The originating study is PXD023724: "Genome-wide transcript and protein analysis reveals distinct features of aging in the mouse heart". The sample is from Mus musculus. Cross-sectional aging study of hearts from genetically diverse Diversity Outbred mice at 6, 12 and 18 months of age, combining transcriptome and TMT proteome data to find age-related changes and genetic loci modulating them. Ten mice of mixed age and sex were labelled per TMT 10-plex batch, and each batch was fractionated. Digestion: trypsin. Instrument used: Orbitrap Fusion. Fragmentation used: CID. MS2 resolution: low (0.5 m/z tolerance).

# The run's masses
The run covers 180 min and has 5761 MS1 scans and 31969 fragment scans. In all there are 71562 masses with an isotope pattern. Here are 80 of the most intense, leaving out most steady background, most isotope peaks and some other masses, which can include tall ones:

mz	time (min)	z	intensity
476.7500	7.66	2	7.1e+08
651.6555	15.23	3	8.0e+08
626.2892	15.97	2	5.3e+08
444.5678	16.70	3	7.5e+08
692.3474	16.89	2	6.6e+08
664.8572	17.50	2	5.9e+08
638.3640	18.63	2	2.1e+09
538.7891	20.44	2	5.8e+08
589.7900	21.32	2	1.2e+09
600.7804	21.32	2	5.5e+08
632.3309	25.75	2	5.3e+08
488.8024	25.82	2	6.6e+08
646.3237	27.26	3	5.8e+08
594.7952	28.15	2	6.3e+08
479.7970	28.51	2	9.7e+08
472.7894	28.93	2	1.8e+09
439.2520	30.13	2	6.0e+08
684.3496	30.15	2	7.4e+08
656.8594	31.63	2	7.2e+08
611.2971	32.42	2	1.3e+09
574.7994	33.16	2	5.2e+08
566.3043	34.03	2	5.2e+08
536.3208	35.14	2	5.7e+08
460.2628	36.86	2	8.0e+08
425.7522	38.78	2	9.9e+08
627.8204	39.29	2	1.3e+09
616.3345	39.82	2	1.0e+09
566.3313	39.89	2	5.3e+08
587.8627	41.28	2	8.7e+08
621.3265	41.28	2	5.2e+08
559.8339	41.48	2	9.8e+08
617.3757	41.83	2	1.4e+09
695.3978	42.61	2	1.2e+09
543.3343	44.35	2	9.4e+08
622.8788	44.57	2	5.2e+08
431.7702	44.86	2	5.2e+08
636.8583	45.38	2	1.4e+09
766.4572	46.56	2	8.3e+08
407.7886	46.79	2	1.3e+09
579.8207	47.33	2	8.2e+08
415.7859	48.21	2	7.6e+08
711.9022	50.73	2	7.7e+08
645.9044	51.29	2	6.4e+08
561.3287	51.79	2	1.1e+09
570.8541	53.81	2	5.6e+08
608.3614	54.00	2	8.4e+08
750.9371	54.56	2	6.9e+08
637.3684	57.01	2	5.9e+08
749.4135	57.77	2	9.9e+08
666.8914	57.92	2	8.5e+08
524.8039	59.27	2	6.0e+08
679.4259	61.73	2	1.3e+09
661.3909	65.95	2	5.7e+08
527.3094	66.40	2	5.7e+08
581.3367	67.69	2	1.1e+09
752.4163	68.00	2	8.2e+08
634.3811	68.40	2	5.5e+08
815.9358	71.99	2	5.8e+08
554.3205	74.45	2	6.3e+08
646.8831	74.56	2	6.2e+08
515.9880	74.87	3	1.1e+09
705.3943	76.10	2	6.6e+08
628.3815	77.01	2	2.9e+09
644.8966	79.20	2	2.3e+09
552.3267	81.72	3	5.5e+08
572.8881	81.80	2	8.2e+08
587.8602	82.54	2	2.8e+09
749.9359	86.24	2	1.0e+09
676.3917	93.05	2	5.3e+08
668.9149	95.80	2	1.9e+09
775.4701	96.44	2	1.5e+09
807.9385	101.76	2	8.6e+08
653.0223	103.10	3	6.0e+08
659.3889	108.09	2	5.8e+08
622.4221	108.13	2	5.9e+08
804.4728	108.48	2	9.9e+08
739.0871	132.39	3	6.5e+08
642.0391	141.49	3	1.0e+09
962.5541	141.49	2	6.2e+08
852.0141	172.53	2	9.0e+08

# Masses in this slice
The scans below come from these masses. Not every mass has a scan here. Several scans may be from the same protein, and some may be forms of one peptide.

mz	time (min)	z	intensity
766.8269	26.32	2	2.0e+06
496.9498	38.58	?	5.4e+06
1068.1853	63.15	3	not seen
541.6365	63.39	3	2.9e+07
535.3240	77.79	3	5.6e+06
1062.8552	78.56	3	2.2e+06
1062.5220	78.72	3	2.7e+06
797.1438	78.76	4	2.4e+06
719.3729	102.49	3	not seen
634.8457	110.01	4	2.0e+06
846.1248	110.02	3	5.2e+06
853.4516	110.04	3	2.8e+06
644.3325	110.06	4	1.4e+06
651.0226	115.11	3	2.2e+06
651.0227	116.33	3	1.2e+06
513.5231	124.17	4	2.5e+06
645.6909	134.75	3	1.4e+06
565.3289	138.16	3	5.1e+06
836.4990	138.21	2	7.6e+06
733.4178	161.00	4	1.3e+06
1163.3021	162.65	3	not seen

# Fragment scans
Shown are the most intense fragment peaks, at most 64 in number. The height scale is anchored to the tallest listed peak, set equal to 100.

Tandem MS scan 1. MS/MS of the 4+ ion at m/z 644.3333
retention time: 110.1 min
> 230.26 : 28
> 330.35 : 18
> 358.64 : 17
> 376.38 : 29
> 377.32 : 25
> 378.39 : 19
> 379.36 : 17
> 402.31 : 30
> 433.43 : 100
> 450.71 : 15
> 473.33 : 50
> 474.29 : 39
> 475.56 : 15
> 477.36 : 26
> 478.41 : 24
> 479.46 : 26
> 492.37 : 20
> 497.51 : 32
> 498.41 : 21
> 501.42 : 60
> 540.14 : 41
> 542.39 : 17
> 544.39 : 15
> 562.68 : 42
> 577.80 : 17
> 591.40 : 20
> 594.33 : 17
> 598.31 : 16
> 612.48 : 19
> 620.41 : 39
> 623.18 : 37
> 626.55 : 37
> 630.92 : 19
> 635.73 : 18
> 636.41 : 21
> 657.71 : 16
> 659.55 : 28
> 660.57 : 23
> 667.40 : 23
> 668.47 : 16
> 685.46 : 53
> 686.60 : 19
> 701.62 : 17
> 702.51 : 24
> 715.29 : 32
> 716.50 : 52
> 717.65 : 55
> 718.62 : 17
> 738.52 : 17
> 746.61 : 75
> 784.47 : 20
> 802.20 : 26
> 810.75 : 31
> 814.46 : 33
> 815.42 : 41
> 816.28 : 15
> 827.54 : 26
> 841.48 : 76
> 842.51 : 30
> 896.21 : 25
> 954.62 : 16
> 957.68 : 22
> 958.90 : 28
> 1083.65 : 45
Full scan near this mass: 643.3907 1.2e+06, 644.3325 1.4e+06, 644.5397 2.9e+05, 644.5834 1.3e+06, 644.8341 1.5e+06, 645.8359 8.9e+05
Leading candidate: (tmt)-GDVPSVGLEGPNIDLQGPEGK(tmt) plus a calcium ion in place of two protons (+37.947 Da), site not determined
Probability correct: 0.90
Peak annotations: 330.35 is y4++, 376.38 is y1+, 402.31 is b2+, 433.43 is y2+, 473.33 is a3+, 479.46 is y7++, 501.42 is b3+, 544.39 is y3-H2O+, 598.31 is b4+, 612.48 is y9++, 659.55 is y4+, 667.40 is b12-H2O++ or b5-H2O+, 685.46 is b5+, 686.60 is b5+ isotope, 716.50 is y5+, 746.61 is y12++, 784.47 is b6+, 810.75 is y13++, 827.54 is y6-NH3+, 841.48 is b7+, 842.51 is b7+ isotope, 896.21 is y15++, 954.62 is b8+, 957.68 is y7+, 958.90 is b17++, 1083.65 is b9+

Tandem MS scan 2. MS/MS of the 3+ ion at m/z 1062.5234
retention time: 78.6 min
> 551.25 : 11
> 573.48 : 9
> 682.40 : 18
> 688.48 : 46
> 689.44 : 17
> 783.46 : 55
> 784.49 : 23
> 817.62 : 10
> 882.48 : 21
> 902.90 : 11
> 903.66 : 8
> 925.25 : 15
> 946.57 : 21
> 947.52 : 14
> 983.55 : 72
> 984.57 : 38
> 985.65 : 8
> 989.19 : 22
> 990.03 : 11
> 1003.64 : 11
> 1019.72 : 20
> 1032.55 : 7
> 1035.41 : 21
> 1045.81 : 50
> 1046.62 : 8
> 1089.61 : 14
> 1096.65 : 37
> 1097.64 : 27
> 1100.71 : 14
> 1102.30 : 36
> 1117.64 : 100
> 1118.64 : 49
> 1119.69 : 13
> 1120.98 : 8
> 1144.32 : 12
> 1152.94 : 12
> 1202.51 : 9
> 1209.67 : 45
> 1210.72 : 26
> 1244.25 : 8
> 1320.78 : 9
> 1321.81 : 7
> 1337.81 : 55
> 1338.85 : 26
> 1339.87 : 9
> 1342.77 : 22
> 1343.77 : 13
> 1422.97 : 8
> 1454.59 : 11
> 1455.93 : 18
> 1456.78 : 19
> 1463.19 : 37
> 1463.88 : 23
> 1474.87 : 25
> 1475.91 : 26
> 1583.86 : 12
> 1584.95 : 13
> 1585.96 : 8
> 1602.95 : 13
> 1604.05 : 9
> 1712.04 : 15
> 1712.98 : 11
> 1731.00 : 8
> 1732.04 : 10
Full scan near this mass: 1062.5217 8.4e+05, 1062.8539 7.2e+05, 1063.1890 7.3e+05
Leading candidate: (tmt)-LTEDEEGNPQLQQHQLITVTMSSDSR
Probability correct: 0.99
Peak annotations: 551.25 is y5+, 573.48 is b3+, 682.40 is y6+, 688.48 is b4+, 689.44 is b4+ isotope, 783.46 is y7+, 784.49 is y7+ isotope, 817.62 is b5+, 882.48 is y8+, 925.25 is b14++, 946.57 is b6+, 947.52 is b6+ isotope, 983.55 is y9+, 984.57 is y9+ isotope, 989.19 is b15++, 1003.64 is b7+, 1035.41 is y18++, 1045.81 is b16++, 1089.61 is a8+, 1096.65 is y10+, 1097.64 is y10+ isotope, 1102.30 is b17++, 1117.64 is b8+, 1118.64 is b8+ isotope, 1120.98 is y20++, 1152.94 is b18++, 1202.51 is b19++, 1209.67 is y11+, 1210.72 is y11+ isotope, 1320.78 is y12-NH3+, 1321.81 is y12-NH3+ isotope, 1337.81 is y12+, 1338.85 is y12+ isotope, 1342.77 is b10+, 1343.77 is b10+ isotope, 1455.93 is b11+, 1456.78 is y13-H2O+, 1463.19 is b24++, 1474.87 is y13+, 1475.91 is y13+ isotope, 1583.86 is b12+, 1602.95 is y14+, 1604.05 is y14+ isotope, 1712.04 is b13+, 1712.98 is b13+ isotope, 1731.00 is y15+, 1732.04 is y15+ isotope

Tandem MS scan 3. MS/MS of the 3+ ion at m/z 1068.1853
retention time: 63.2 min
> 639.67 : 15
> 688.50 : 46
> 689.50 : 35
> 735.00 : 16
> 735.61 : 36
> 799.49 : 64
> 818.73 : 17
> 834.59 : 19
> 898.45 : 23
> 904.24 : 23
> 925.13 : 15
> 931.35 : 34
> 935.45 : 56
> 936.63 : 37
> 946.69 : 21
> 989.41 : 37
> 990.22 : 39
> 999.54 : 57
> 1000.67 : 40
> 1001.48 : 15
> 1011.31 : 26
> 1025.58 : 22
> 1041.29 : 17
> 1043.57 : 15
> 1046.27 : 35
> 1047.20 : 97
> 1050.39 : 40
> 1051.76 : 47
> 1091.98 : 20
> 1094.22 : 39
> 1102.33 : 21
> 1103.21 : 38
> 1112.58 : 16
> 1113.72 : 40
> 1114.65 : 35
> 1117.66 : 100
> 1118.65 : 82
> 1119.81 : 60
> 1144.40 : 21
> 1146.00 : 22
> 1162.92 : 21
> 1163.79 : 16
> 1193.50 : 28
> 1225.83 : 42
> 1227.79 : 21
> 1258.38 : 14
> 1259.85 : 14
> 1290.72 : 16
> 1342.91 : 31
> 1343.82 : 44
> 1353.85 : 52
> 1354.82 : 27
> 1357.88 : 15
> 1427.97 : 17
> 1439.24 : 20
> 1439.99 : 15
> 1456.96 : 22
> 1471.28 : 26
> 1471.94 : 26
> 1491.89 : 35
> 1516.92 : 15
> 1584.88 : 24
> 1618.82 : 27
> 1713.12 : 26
Leading candidate: (tmt)-LTEDEEGNPQ(deam)LQQHQLITVTM(ox)SSDSR
Probability correct: 0.45
Alternative assignments: (tmt)-LTEDEEGNPQLQ(deam)QHQLITVTM(ox)SSDSR [0.25]; (tmt)-LTEDEEGN(deam)PQLQQHQLITVTM(ox)SSDSR [0.15]
Positional isomers that this scan does not fully resolve.
Peak annotations for the leading candidate: 688.50 is b4+, 799.49 is y7+, 898.45 is y8+, 946.69 is b6+, 989.41 is b15++, 999.54 is y9+, 1000.67 is y9+ isotope, 1043.57 is y18++, 1046.27 is b16++, 1112.58 is y10+, 1117.66 is b8+, 1118.65 is b8+ isotope, 1144.40 is b18-H2O++, 1225.83 is y11+, 1258.38 is y22++, 1343.82 is b10+, 1353.85 is y12+, 1354.82 is y12+ isotope, 1456.96 is b11+, 1471.28 is b24++, 1584.88 is b12+, 1618.82 is y14+

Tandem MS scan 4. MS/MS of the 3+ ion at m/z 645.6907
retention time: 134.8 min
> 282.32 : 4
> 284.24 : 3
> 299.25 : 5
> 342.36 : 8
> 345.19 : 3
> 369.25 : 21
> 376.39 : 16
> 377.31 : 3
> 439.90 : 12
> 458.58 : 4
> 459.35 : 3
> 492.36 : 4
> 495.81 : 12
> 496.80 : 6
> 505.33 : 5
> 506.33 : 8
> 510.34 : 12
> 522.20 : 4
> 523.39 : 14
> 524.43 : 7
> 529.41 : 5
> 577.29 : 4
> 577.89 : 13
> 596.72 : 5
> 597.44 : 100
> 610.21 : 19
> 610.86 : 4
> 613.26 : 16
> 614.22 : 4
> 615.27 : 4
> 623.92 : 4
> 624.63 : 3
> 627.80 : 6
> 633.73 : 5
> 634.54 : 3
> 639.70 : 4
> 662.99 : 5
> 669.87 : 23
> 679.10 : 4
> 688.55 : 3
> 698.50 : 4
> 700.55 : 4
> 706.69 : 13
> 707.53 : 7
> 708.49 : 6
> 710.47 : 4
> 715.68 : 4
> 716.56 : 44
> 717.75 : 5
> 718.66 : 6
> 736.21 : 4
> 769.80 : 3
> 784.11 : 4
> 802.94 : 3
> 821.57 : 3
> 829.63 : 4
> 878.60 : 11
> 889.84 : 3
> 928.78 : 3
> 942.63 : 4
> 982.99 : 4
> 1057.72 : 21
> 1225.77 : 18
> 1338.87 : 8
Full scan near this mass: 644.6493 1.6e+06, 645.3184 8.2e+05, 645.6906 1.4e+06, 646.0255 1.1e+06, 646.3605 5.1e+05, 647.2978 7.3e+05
Leading candidate: (tmt)-IYPLPEDPAIPMPPR
Probability correct: 0.99
Peak annotations: 299.25 is y5++, 369.25 is y3+, 439.90 is y8++, 506.33 is b2+, 529.41 is b7++, 577.89 is b8++, 597.44 is y5+, 610.21 is y11++, 613.26 is b9++, 669.87 is b10++, 688.55 is a4+, 698.50 is b4-H2O+, 706.69 is y13-H2O++, 710.47 is y6+, 715.68 is y13++, 716.56 is b4+, 717.75 is b4+ isotope, 718.66 is b11++, 784.11 is b12++, 878.60 is y8+, 942.63 is b6+, 1057.72 is b7+, 1225.77 is b9+, 1338.87 is b10+

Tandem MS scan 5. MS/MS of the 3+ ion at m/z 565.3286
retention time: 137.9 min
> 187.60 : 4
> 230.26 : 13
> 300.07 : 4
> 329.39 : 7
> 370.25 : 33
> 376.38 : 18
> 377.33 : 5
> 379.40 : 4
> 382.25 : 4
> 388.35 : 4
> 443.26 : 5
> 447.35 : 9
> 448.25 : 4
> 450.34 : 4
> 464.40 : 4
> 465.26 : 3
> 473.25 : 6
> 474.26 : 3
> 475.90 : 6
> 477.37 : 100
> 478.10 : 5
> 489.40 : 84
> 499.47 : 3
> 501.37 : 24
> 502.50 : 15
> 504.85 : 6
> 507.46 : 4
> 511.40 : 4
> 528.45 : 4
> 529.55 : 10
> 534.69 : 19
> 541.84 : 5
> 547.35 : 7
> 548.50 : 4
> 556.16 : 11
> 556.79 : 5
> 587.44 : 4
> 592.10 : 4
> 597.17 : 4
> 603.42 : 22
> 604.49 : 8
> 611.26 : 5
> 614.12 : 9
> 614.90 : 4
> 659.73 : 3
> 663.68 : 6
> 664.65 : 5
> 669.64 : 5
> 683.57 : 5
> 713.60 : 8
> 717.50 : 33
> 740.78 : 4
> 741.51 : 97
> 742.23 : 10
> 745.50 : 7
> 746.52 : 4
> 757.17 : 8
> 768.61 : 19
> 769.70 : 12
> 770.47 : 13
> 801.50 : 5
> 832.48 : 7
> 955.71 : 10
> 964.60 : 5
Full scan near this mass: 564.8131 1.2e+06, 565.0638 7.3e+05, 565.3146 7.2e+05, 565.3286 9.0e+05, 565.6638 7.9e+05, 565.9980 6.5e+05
Leading candidate: (tmt)-VSLPDVDLDLK(tmt) with a sodium ion in place of a proton (+21.982 Da); the site is not settled
Probability correct: 0.90
Peak annotations: 329.39 is b1+, 370.25 is y4++, 376.38 is y1+, 377.33 is y1+ isotope, 388.35 is a2+, 477.37 is y6++, 489.40 is y2+, 501.37 is a3+, 511.40 is b3-H2O+, 529.55 is b3+, 534.69 is y7++ or b8++, 603.42 is b9++, 683.57 is y10++, 741.51 is b5+, 955.71 is b7+

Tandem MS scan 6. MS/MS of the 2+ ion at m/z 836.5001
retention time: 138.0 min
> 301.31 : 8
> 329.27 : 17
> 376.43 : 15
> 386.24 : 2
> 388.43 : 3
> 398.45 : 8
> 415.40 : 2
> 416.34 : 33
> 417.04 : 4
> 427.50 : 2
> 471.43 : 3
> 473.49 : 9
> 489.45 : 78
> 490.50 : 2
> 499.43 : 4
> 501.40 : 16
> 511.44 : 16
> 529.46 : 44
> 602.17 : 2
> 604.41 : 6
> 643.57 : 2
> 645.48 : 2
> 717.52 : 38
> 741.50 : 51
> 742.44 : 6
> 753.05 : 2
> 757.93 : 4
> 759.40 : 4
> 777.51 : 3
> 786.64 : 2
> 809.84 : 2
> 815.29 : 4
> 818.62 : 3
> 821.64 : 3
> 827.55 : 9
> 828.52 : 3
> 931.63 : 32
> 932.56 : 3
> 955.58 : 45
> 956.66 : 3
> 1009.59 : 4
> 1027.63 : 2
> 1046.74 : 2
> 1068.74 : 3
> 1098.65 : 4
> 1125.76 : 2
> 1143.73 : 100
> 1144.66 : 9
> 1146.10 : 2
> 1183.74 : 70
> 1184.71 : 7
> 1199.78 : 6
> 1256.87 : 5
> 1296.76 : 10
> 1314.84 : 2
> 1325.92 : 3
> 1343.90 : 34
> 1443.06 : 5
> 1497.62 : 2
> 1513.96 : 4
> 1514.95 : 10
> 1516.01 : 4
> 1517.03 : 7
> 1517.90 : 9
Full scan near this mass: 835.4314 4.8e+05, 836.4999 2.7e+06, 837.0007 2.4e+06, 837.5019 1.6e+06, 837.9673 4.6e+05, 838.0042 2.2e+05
Against scan 5, the neutral mass is about 21.98 Da lighter. Shared peaks include that scan's b1+, b3+, b5+, b7+, y1+ and y2+.
Leading candidate: (tmt)-VSLPDVDLDLK(tmt)
Probability correct: 0.99
Peak annotations: 301.31 is a1+, 329.27 is b1+, 376.43 is y1+, 388.43 is a2+, 398.45 is b2-H2O+, 416.34 is b2+, 417.04 is y5++, 471.43 is y2-H2O+, 489.45 is y2+, 490.50 is y2+ isotope, 501.40 is a3+, 511.44 is b3-H2O+, 529.46 is b3+, 604.41 is y3+, 717.52 is y4+, 741.50 is b5+, 742.44 is b5+ isotope, 827.55 is p-H2O++, 931.63 is y6+, 932.56 is y6+ isotope, 955.58 is b7+, 956.66 is b7+ isotope, 1046.74 is y7+, 1068.74 is b8+, 1125.76 is y8-H2O+, 1143.73 is y8+, 1144.66 is y8+ isotope, 1183.74 is b9+, 1184.71 is b9+ isotope, 1256.87 is y9+, 1296.76 is b10+, 1325.92 is y10-H2O+, 1343.90 is y10+

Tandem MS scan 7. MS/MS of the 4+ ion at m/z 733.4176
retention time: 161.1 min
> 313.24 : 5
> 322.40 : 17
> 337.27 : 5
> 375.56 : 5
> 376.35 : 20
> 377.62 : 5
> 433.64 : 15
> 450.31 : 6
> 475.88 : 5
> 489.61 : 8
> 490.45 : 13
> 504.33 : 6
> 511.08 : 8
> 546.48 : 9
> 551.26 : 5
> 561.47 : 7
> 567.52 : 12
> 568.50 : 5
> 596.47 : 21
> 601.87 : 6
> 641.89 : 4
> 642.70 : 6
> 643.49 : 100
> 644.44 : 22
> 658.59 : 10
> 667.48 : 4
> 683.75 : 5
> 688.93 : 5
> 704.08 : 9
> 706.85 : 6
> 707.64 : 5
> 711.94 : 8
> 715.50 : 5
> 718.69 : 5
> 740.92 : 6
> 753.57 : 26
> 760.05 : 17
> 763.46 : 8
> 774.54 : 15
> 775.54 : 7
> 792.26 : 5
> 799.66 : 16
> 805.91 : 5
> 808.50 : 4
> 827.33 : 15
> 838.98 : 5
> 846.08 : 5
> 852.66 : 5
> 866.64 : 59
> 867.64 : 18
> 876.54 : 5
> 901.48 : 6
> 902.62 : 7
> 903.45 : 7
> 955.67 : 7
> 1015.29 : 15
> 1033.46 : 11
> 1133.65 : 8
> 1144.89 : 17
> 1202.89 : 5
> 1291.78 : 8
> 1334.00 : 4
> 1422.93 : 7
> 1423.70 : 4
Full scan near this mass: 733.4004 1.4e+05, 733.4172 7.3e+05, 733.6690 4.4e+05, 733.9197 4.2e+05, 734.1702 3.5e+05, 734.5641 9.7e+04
Leading candidate: (tmt)-GPAIGGALPGISIQGPEGNLQMPGIK(tmt)
Probability correct: 0.99
Peak annotations: 322.40 is y4++, 376.35 is y1+, 546.48 is y3+, 567.52 is b11++, 643.49 is y4+, 644.44 is y4+ isotope, 658.59 is y10++ or b13-H2O++, 667.48 is b13++, 753.57 is b7+, 760.05 is b15++, 774.54 is y5+, 775.54 is y5+ isotope, 799.66 is y13++ or b16-H2O++, 808.50 is b16++, 866.64 is b8+, 867.64 is b8+ isotope, 901.48 is b18++, 902.62 is y6+, 1015.29 is b20++, 1033.46 is y18++, 1133.65 is b11+, 1144.89 is b22++ or y21-H2O++, 1334.00 is b13+

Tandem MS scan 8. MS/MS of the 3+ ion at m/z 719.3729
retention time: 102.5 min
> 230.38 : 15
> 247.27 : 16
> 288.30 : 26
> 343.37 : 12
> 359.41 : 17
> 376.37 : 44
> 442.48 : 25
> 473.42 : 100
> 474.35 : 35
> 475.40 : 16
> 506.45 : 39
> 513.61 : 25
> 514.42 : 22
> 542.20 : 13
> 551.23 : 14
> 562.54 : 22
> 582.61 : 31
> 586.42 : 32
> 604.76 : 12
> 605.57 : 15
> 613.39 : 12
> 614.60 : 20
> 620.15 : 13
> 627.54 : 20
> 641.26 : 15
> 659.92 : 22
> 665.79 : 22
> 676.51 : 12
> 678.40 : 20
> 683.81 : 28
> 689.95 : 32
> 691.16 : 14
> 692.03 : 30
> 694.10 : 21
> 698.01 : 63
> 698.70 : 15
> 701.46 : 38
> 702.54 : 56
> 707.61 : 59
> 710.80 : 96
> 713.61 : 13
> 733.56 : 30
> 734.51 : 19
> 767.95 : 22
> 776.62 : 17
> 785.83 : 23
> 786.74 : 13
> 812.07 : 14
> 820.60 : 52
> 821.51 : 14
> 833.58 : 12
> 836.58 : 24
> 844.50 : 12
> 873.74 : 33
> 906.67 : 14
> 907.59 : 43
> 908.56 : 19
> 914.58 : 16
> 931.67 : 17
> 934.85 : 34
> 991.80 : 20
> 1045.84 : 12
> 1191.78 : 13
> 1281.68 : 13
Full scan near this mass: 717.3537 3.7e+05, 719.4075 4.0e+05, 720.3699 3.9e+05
Leading candidate: (tmt)-IAVTGDSGNGM(ox)SSFINALR selected as M+1
Probability correct: 0.98
Peak annotations: 288.30 is y2+, 343.37 is b1+, 359.41 is y3+, 473.42 is y4+, 474.35 is y4+ isotope, 586.42 is y5+, 613.39 is y11++, 614.60 is b4+, 733.56 is y6+, 734.51 is y6+ isotope, 776.62 is b14-H2O++, 785.83 is b14++, 820.60 is y7+, 821.51 is y7+ isotope, 873.74 is b7+, 907.59 is y8+, 908.56 is y8+ isotope, 934.85 is b17++

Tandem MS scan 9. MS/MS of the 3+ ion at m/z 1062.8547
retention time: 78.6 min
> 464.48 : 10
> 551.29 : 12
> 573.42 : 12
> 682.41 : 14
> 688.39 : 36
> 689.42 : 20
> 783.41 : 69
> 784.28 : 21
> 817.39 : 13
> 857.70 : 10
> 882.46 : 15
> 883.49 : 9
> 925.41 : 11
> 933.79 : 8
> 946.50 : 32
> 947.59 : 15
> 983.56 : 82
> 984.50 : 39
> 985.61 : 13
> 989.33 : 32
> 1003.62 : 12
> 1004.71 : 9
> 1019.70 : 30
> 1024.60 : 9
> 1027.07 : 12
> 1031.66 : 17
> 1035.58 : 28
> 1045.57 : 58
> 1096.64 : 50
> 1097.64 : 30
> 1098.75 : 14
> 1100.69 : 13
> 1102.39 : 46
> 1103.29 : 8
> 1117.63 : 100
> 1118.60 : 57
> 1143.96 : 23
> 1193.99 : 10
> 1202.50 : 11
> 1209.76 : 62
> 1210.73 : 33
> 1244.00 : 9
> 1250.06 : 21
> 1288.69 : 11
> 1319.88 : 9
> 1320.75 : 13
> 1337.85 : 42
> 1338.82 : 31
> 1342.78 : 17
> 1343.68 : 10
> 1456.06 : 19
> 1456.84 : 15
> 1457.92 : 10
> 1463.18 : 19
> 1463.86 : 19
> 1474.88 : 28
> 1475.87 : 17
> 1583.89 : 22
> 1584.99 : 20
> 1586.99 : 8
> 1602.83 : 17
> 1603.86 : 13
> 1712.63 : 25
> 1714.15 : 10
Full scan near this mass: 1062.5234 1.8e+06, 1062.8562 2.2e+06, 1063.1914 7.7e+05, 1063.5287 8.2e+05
Leading candidate: (tmt)-LTEDEEGNPQLQQ(deam)HQLITVTMSSDSR
Probability correct: 0.35
Alternative assignments: (tmt)-LTEDEEGNPQ(deam)LQQHQLITVTMSSDSR [0.30]; (tmt)-LTEDEEGNPQLQ(deam)QHQLITVTMSSDSR [0.25]; (tmt)-LTEDEEGN(deam)PQLQQHQLITVTMSSDSR [0.05]
Positional isomers that this scan does not fully resolve.
Peak annotations for the leading candidate: 551.29 is y5+, 573.42 is b3+, 682.41 is y6+, 688.39 is b4+, 689.42 is b4+ isotope, 783.41 is y7+, 784.28 is y7+ isotope, 817.39 is b5+, 882.46 is y8+, 883.49 is y8+ isotope, 925.41 is b14++, 946.50 is b6+, 947.59 is b6+ isotope, 983.56 is y9+, 984.50 is y9+ isotope, 989.33 is b15++, 1003.62 is b7+, 1004.71 is b7+ isotope, 1035.58 is y18++, 1096.64 is y10+, 1097.64 is y10+ isotope, 1100.69 is b8-NH3+, 1102.39 is b17++, 1117.63 is b8+, 1118.60 is b8+ isotope, 1209.76 is y11+, 1210.73 is y11+ isotope, 1250.06 is y22++, 1320.75 is y12-NH3+, 1337.85 is y12+, 1338.82 is y12+ isotope, 1342.78 is b10+, 1343.68 is b10+ isotope, 1463.18 is b24++, 1474.88 is y13+, 1475.87 is y13+ isotope, 1583.89 is b12+, 1584.99 is b12+ isotope

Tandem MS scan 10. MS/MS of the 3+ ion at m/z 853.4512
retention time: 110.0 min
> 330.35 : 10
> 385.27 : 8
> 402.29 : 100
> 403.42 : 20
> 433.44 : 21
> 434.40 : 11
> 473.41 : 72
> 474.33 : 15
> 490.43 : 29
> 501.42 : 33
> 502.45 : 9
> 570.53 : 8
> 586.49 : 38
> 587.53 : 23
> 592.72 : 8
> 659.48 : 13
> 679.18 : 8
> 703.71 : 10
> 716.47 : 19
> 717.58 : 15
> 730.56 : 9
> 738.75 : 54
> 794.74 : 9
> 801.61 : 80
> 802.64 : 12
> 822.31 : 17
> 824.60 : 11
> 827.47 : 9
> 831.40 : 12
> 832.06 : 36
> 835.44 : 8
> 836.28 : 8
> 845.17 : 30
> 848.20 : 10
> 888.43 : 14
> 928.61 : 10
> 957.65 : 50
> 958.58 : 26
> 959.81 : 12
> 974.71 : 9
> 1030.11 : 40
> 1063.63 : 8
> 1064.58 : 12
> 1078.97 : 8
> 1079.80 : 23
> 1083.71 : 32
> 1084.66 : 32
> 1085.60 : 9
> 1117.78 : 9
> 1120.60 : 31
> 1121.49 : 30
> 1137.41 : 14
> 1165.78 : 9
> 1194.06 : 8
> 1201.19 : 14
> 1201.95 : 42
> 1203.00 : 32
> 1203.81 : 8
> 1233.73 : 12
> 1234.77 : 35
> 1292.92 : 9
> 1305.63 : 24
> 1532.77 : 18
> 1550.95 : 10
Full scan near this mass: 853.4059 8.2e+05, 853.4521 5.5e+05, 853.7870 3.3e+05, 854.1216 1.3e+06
Leading candidate: (tmt)-GDVPSVGLEGPNIDLQGPEGK(tmt) + a sodium ion in place of a proton (+21.982 Da) (site open)
Probability correct: 0.40
Peak annotations: 330.35 is y4++, 402.29 is b2+, 403.42 is b2+ isotope, 433.44 is y2+, 473.41 is a3+, 501.42 is b3+, 502.45 is b3+ isotope, 570.53 is a4+, 659.48 is y4+, 716.47 is y5+, 738.75 is y12++, 801.61 is b14++, 827.47 is y6-NH3+, 888.43 is y15++, 928.61 is y16-H2O++, 957.65 is y7+, 958.58 is y7+ isotope, 1063.63 is b19++, 1083.71 is b9+

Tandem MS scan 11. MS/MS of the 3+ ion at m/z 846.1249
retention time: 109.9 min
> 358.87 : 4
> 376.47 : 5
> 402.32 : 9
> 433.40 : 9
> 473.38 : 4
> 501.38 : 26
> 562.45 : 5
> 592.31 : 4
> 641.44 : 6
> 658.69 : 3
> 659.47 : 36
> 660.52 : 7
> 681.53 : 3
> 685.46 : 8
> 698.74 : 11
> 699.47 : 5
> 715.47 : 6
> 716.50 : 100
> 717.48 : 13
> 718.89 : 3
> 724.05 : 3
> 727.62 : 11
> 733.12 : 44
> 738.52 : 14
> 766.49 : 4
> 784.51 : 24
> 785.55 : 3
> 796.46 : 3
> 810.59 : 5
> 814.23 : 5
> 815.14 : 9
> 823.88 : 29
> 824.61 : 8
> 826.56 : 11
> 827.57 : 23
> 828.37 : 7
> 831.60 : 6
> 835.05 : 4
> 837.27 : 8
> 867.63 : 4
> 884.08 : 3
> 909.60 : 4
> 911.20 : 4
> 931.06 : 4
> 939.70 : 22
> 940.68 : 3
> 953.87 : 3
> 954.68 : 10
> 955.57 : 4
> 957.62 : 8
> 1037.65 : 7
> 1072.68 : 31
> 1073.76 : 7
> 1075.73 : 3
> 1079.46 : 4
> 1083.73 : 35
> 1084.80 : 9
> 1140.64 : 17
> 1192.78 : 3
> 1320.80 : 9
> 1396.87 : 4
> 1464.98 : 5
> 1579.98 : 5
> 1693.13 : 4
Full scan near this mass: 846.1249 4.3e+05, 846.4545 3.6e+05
Compared with scan 1, this peptide measures about 37.95 Da lighter. The peaks in common include scan 1's b6+, b8+, b9+, y1+, y2+, y4+, y5+ and y7+. Moved by the same mass, divided by the ion's charge: that scan's b17++ to 939.70, y12++ to 727.62.
Leading candidate: (tmt)-GDVPSVGLEGPNIDLQGPEGK(tmt)
Probability correct: 0.99
Peak annotations: 358.87 is y5++, 376.47 is y1+, 402.32 is b2+, 433.40 is y2+, 473.38 is a3+, 501.38 is b3+, 562.45 is y3+, 659.47 is y4+, 660.52 is y4+ isotope, 685.46 is b5+, 698.74 is y11++, 716.50 is y5+, 717.48 is y5+ isotope, 724.05 is b13-H2O++, 727.62 is y12++, 733.12 is b13++, 766.49 is b6-H2O+, 784.51 is b6+, 785.55 is b6+ isotope, 826.56 is y6-H2O+, 827.57 is y6-NH3+, 828.37 is y6-NH3+ isotope, 911.20 is b16++, 939.70 is b17++, 954.68 is b8+, 955.57 is b8+ isotope, 957.62 is y7+, 1072.68 is y8+, 1073.76 is y8+ isotope, 1083.73 is b9+, 1084.80 is b9+ isotope, 1140.64 is b10+, 1396.87 is y11+, 1464.98 is b13+, 1579.98 is b14+

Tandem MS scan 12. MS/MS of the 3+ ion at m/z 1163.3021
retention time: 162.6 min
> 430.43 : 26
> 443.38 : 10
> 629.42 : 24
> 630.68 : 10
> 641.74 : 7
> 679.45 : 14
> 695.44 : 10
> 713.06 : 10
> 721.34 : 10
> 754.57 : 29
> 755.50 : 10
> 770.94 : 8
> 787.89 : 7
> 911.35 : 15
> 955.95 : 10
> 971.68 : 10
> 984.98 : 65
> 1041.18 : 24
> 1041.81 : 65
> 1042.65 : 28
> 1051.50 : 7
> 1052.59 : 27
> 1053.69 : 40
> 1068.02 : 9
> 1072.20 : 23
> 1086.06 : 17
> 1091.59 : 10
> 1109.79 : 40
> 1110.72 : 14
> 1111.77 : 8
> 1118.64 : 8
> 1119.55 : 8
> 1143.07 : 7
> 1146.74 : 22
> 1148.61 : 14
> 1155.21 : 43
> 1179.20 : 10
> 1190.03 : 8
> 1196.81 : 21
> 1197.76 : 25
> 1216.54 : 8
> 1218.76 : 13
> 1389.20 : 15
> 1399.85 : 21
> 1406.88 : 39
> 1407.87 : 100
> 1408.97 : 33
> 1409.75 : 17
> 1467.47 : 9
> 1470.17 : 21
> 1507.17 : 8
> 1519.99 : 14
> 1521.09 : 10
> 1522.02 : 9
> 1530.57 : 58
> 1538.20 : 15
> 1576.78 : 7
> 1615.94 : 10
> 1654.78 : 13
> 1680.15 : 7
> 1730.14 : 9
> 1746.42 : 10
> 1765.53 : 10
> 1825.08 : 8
Leading candidate: (tmt)-VRGPDAAPFLLGLSTNELPLSGPPTGAAQPSAR selected as M+1
Probability correct: 0.65
Alternative assignments: (tmt)-VRGPDAAPFLLGLSTN(deam)ELPLSGPPTGAAQPSAR [0.25]
Either deamidation, or the instrument picked a heavier isotope.
Peak annotations for the leading candidate: 430.43 is y4+, 629.42 is y6+, 754.57 is b5+, 755.50 is b5+ isotope, 911.35 is b16-H2O++, 984.98 is b17++, 1041.18 is b18++, 1052.59 is y11+, 1053.69 is y32+++, 1091.59 is y12-H2O+, 1109.79 is y12+, 1110.72 is y12+ isotope, 1190.03 is b21++, 1196.81 is y13+, 1406.88 is y15+, 1519.99 is y16+, 1521.09 is y16+ isotope

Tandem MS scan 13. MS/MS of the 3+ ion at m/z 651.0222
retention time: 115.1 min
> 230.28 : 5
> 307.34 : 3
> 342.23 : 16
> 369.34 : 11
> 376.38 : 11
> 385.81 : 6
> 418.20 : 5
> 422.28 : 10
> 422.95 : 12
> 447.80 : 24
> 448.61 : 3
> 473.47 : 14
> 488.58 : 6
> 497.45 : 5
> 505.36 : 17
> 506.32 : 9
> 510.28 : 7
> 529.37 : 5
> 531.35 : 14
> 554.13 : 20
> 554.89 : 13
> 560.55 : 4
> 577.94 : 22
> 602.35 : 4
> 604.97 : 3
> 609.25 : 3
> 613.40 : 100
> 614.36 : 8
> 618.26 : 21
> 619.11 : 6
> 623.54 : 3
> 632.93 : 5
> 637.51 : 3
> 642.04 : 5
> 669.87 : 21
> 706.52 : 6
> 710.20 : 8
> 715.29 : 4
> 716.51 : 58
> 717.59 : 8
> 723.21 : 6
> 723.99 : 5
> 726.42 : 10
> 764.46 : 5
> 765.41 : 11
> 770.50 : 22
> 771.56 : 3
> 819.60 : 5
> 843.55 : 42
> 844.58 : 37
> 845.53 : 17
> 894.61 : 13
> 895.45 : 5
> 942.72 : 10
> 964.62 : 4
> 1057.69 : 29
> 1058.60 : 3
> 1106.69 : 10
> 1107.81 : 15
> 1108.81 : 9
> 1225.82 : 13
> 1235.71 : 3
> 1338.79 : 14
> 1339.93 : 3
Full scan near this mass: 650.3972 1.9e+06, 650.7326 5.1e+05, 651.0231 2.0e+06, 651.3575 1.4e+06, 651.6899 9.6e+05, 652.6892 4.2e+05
Compared with scan 4, the neutral mass is about 15.99 Da heavier. Shared peaks include scan 4's b6+, b7+, b7++, b8++, b9+, b10+, b10++ and y3+. Moved by the same mass, divided by the ion's charge: that scan's y5+ to 613.40, y5++ to 307.34, y6+ to 726.42, y8+ to 894.61, y8++ to 447.80.
Leading candidate: (tmt)-IYPLPEDPAIPM(ox)PPR
Probability correct: 0.99
Peak annotations: 307.34 is y5++, 369.34 is y3+, 447.80 is y8++, 505.36 is y9++, 529.37 is b7++, 577.94 is b8++, 613.40 is y5+, 614.36 is y5+ isotope, 618.26 is y11++, 669.87 is b10++, 716.51 is b4+, 717.59 is b4+ isotope, 726.42 is y6+, 894.61 is y8+, 895.45 is y8+ isotope, 942.72 is b6+, 1057.69 is b7+, 1058.60 is b7+ isotope, 1225.82 is b9+, 1235.71 is y11+, 1338.79 is b10+, 1339.93 is b10+ isotope

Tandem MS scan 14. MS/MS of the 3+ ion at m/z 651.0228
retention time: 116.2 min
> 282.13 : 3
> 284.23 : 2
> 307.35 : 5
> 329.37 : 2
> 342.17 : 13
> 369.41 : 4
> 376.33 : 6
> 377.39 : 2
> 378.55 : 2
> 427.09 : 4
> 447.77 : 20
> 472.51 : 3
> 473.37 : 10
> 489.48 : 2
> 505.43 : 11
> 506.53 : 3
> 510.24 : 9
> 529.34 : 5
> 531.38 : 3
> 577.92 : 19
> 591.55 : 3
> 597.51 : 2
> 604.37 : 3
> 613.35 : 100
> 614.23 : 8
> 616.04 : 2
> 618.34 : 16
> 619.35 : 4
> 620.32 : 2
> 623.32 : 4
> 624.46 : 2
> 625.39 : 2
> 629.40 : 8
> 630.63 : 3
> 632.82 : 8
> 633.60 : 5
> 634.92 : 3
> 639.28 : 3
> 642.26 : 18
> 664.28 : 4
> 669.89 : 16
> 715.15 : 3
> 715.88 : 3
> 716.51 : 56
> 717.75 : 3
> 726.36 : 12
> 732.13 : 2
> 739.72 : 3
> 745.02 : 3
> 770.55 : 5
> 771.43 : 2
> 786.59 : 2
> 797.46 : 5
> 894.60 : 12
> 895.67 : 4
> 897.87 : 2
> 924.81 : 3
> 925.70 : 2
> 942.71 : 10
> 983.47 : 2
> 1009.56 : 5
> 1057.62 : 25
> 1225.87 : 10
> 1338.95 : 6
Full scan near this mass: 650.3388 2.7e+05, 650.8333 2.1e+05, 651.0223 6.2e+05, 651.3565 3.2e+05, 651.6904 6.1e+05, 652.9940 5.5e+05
Same precursor as scan 13. The peaks in common include scan 13's y3+, y5+, y5++, y6+, y8+, y8++, y9++ and y11++.
Leading candidate: (tmt)-IYPLPEDPAIPM(ox)PPR
Probability correct: 0.99
Peak annotations: 307.35 is y5++, 369.41 is y3+, 447.77 is y8++, 505.43 is y9++, 529.34 is b7++, 577.92 is b8++, 613.35 is y5+, 614.23 is y5+ isotope, 618.34 is y11++, 669.89 is b10++, 716.51 is b4+, 726.36 is y6+, 797.46 is y7+, 894.60 is y8+, 895.67 is y8+ isotope, 942.71 is b6+, 1009.56 is y9+, 1057.62 is b7+, 1225.87 is b9+, 1338.95 is b10+

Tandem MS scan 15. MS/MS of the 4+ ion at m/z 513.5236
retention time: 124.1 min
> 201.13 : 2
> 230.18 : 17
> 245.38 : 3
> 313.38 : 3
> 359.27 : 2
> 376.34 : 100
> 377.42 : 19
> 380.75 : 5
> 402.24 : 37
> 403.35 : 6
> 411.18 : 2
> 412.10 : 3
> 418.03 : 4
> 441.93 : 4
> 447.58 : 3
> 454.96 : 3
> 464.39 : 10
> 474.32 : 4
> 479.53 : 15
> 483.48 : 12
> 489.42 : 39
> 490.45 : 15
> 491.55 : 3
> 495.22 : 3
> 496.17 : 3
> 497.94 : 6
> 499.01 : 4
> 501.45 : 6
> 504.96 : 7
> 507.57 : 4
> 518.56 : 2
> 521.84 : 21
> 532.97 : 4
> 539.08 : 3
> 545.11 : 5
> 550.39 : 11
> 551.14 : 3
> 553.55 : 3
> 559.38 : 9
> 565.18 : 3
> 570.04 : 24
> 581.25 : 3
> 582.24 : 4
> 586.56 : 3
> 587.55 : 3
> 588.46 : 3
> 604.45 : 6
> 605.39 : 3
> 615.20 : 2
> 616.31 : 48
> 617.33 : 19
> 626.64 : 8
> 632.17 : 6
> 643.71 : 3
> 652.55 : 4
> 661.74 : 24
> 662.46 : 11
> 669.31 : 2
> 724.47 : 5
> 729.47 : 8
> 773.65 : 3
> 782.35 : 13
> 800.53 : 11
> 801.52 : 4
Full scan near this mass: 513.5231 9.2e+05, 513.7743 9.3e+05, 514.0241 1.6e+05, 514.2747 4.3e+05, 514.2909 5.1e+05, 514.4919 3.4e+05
Leading candidate: (tmt)-GDVDLALPNVEGDLK(tmt) + a calcium ion in place of two protons (+37.947 Da) (site open)
Probability correct: 0.90
Peak annotations: 359.27 is y1-NH3+, 376.34 is y1+, 377.42 is y1+ isotope, 402.24 is b2+, 403.35 is b2+ isotope, 464.39 is y6++, 489.42 is y2+, 490.45 is y2+ isotope, 501.45 is b3+, 570.04 is y8++, 604.45 is y3+, 605.39 is y3+ isotope, 616.31 is b4+, 617.33 is b4+ isotope, 661.74 is y10++, 729.47 is b5+, 782.35 is b13++ or b6-H2O+, 800.53 is b6+, 801.52 is b6+ isotope

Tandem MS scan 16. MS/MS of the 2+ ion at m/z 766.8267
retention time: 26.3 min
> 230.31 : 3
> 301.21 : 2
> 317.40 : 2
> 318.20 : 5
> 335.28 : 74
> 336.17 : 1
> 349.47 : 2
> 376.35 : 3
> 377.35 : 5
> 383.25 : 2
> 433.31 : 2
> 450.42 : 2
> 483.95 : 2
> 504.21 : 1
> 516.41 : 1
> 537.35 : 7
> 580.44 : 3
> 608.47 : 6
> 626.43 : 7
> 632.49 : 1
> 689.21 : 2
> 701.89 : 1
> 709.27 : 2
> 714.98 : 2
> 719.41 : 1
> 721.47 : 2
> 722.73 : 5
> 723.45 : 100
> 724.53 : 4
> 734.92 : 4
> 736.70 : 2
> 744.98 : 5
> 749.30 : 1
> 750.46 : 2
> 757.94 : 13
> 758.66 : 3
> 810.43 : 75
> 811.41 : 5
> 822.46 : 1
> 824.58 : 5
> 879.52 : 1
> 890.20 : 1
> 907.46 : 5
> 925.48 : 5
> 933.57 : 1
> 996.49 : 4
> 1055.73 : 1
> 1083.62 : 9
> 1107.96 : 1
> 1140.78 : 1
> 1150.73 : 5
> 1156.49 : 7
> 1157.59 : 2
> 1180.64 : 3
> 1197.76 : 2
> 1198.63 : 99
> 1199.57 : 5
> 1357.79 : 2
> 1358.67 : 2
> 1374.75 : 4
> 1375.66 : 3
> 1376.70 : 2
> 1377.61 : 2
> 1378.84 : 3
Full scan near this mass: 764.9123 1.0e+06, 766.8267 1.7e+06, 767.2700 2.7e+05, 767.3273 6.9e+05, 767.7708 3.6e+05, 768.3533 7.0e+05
Leading candidate: (tmt)-FC(cam)AN(deam)TC(cam)VDC(cam)R
Probability correct: 0.99
Peak annotations: 318.20 is y2-NH3+, 335.28 is y2+, 377.35 is b1+, 537.35 is b2+, 580.44 is a3+, 608.47 is b3+, 709.27 is y5+, 723.45 is b4+, 724.53 is b4+ isotope, 757.94 is p-H2O++, 810.43 is y6+, 811.41 is y6+ isotope, 824.58 is b5+, 907.46 is y7-H2O+, 925.48 is y7+, 996.49 is y8+, 1083.62 is b7+, 1156.49 is y9+, 1157.59 is y9+ isotope, 1180.64 is b8-H2O+, 1198.63 is b8+, 1199.57 is b8+ isotope

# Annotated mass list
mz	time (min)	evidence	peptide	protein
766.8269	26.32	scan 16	(tmt)-FC(cam)AN(deam)TC(cam)VDC(cam)R	Fhl1
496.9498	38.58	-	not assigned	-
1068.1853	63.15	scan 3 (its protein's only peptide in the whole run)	(tmt)-LTEDEEGNPQ(deam)LQQHQLITVTM(ox)SSDSR (site uncertain)	Pdhx (rests on one peptide)
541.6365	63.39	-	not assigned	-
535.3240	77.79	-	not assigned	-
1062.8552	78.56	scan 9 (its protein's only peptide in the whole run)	(tmt)-LTEDEEGNPQLQQ(deam)HQLITVTMSSDSR (site uncertain)	Pdhx (rests on one peptide)
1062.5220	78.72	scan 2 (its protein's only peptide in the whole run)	(tmt)-LTEDEEGNPQLQQHQLITVTMSSDSR	Pdhx (rests on one peptide)
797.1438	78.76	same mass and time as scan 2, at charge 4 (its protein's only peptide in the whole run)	(tmt)-LTEDEEGNPQLQQHQLITVTMSSDSR	Pdhx (rests on one peptide)
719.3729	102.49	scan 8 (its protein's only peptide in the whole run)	(tmt)-IAVTGDSGNGM(ox)SSFINALR selected as M+1	Igtp (or a close relative) (rests on one peptide)
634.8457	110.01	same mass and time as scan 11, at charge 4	(tmt)-GDVPSVGLEGPNIDLQGPEGK(tmt)	Ahnak
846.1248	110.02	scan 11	(tmt)-GDVPSVGLEGPNIDLQGPEGK(tmt)	Ahnak
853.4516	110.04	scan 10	(tmt)-GDVPSVGLEGPNIDLQGPEGK(tmt), carrying a sodium ion in place of a proton (+21.982 Da) at an undetermined site (only a guess)	Ahnak, if the peptide is right
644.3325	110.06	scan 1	(tmt)-GDVPSVGLEGPNIDLQGPEGK(tmt) and a calcium ion in place of two protons (+37.947 Da), position not fixed by the fragments	Ahnak
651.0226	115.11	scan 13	(tmt)-IYPLPEDPAIPM(ox)PPR	Dysf
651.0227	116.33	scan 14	(tmt)-IYPLPEDPAIPM(ox)PPR	Dysf
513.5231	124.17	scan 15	(tmt)-GDVDLALPNVEGDLK(tmt) + a calcium ion in place of two protons (+37.947 Da) (site open)	Ahnak
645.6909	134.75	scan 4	(tmt)-IYPLPEDPAIPMPPR	Dysf
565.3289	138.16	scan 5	(tmt)-VSLPDVDLDLK(tmt) with a sodium ion in place of a proton (+21.982 Da) (unlocalised)	Ahnak
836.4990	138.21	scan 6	(tmt)-VSLPDVDLDLK(tmt)	Ahnak
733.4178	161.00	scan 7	(tmt)-GPAIGGALPGISIQGPEGNLQMPGIK(tmt)	Ahnak
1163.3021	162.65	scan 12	(tmt)-VRGPDAAPFLLGLSTNELPLSGPPTGAAQPSAR selected as M+1 (uncertain)	Iba57

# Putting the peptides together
- Scans 1, 5, 6, 7, 11 and 15: 4 peptides of AHNAK nucleoprotein (Ahnak, E9Q616). These scans cover residues 1066-1076, 4253-4267, 4990-5010 and 5253-5278 of its 5656 residues. Scan 10 may belong here too.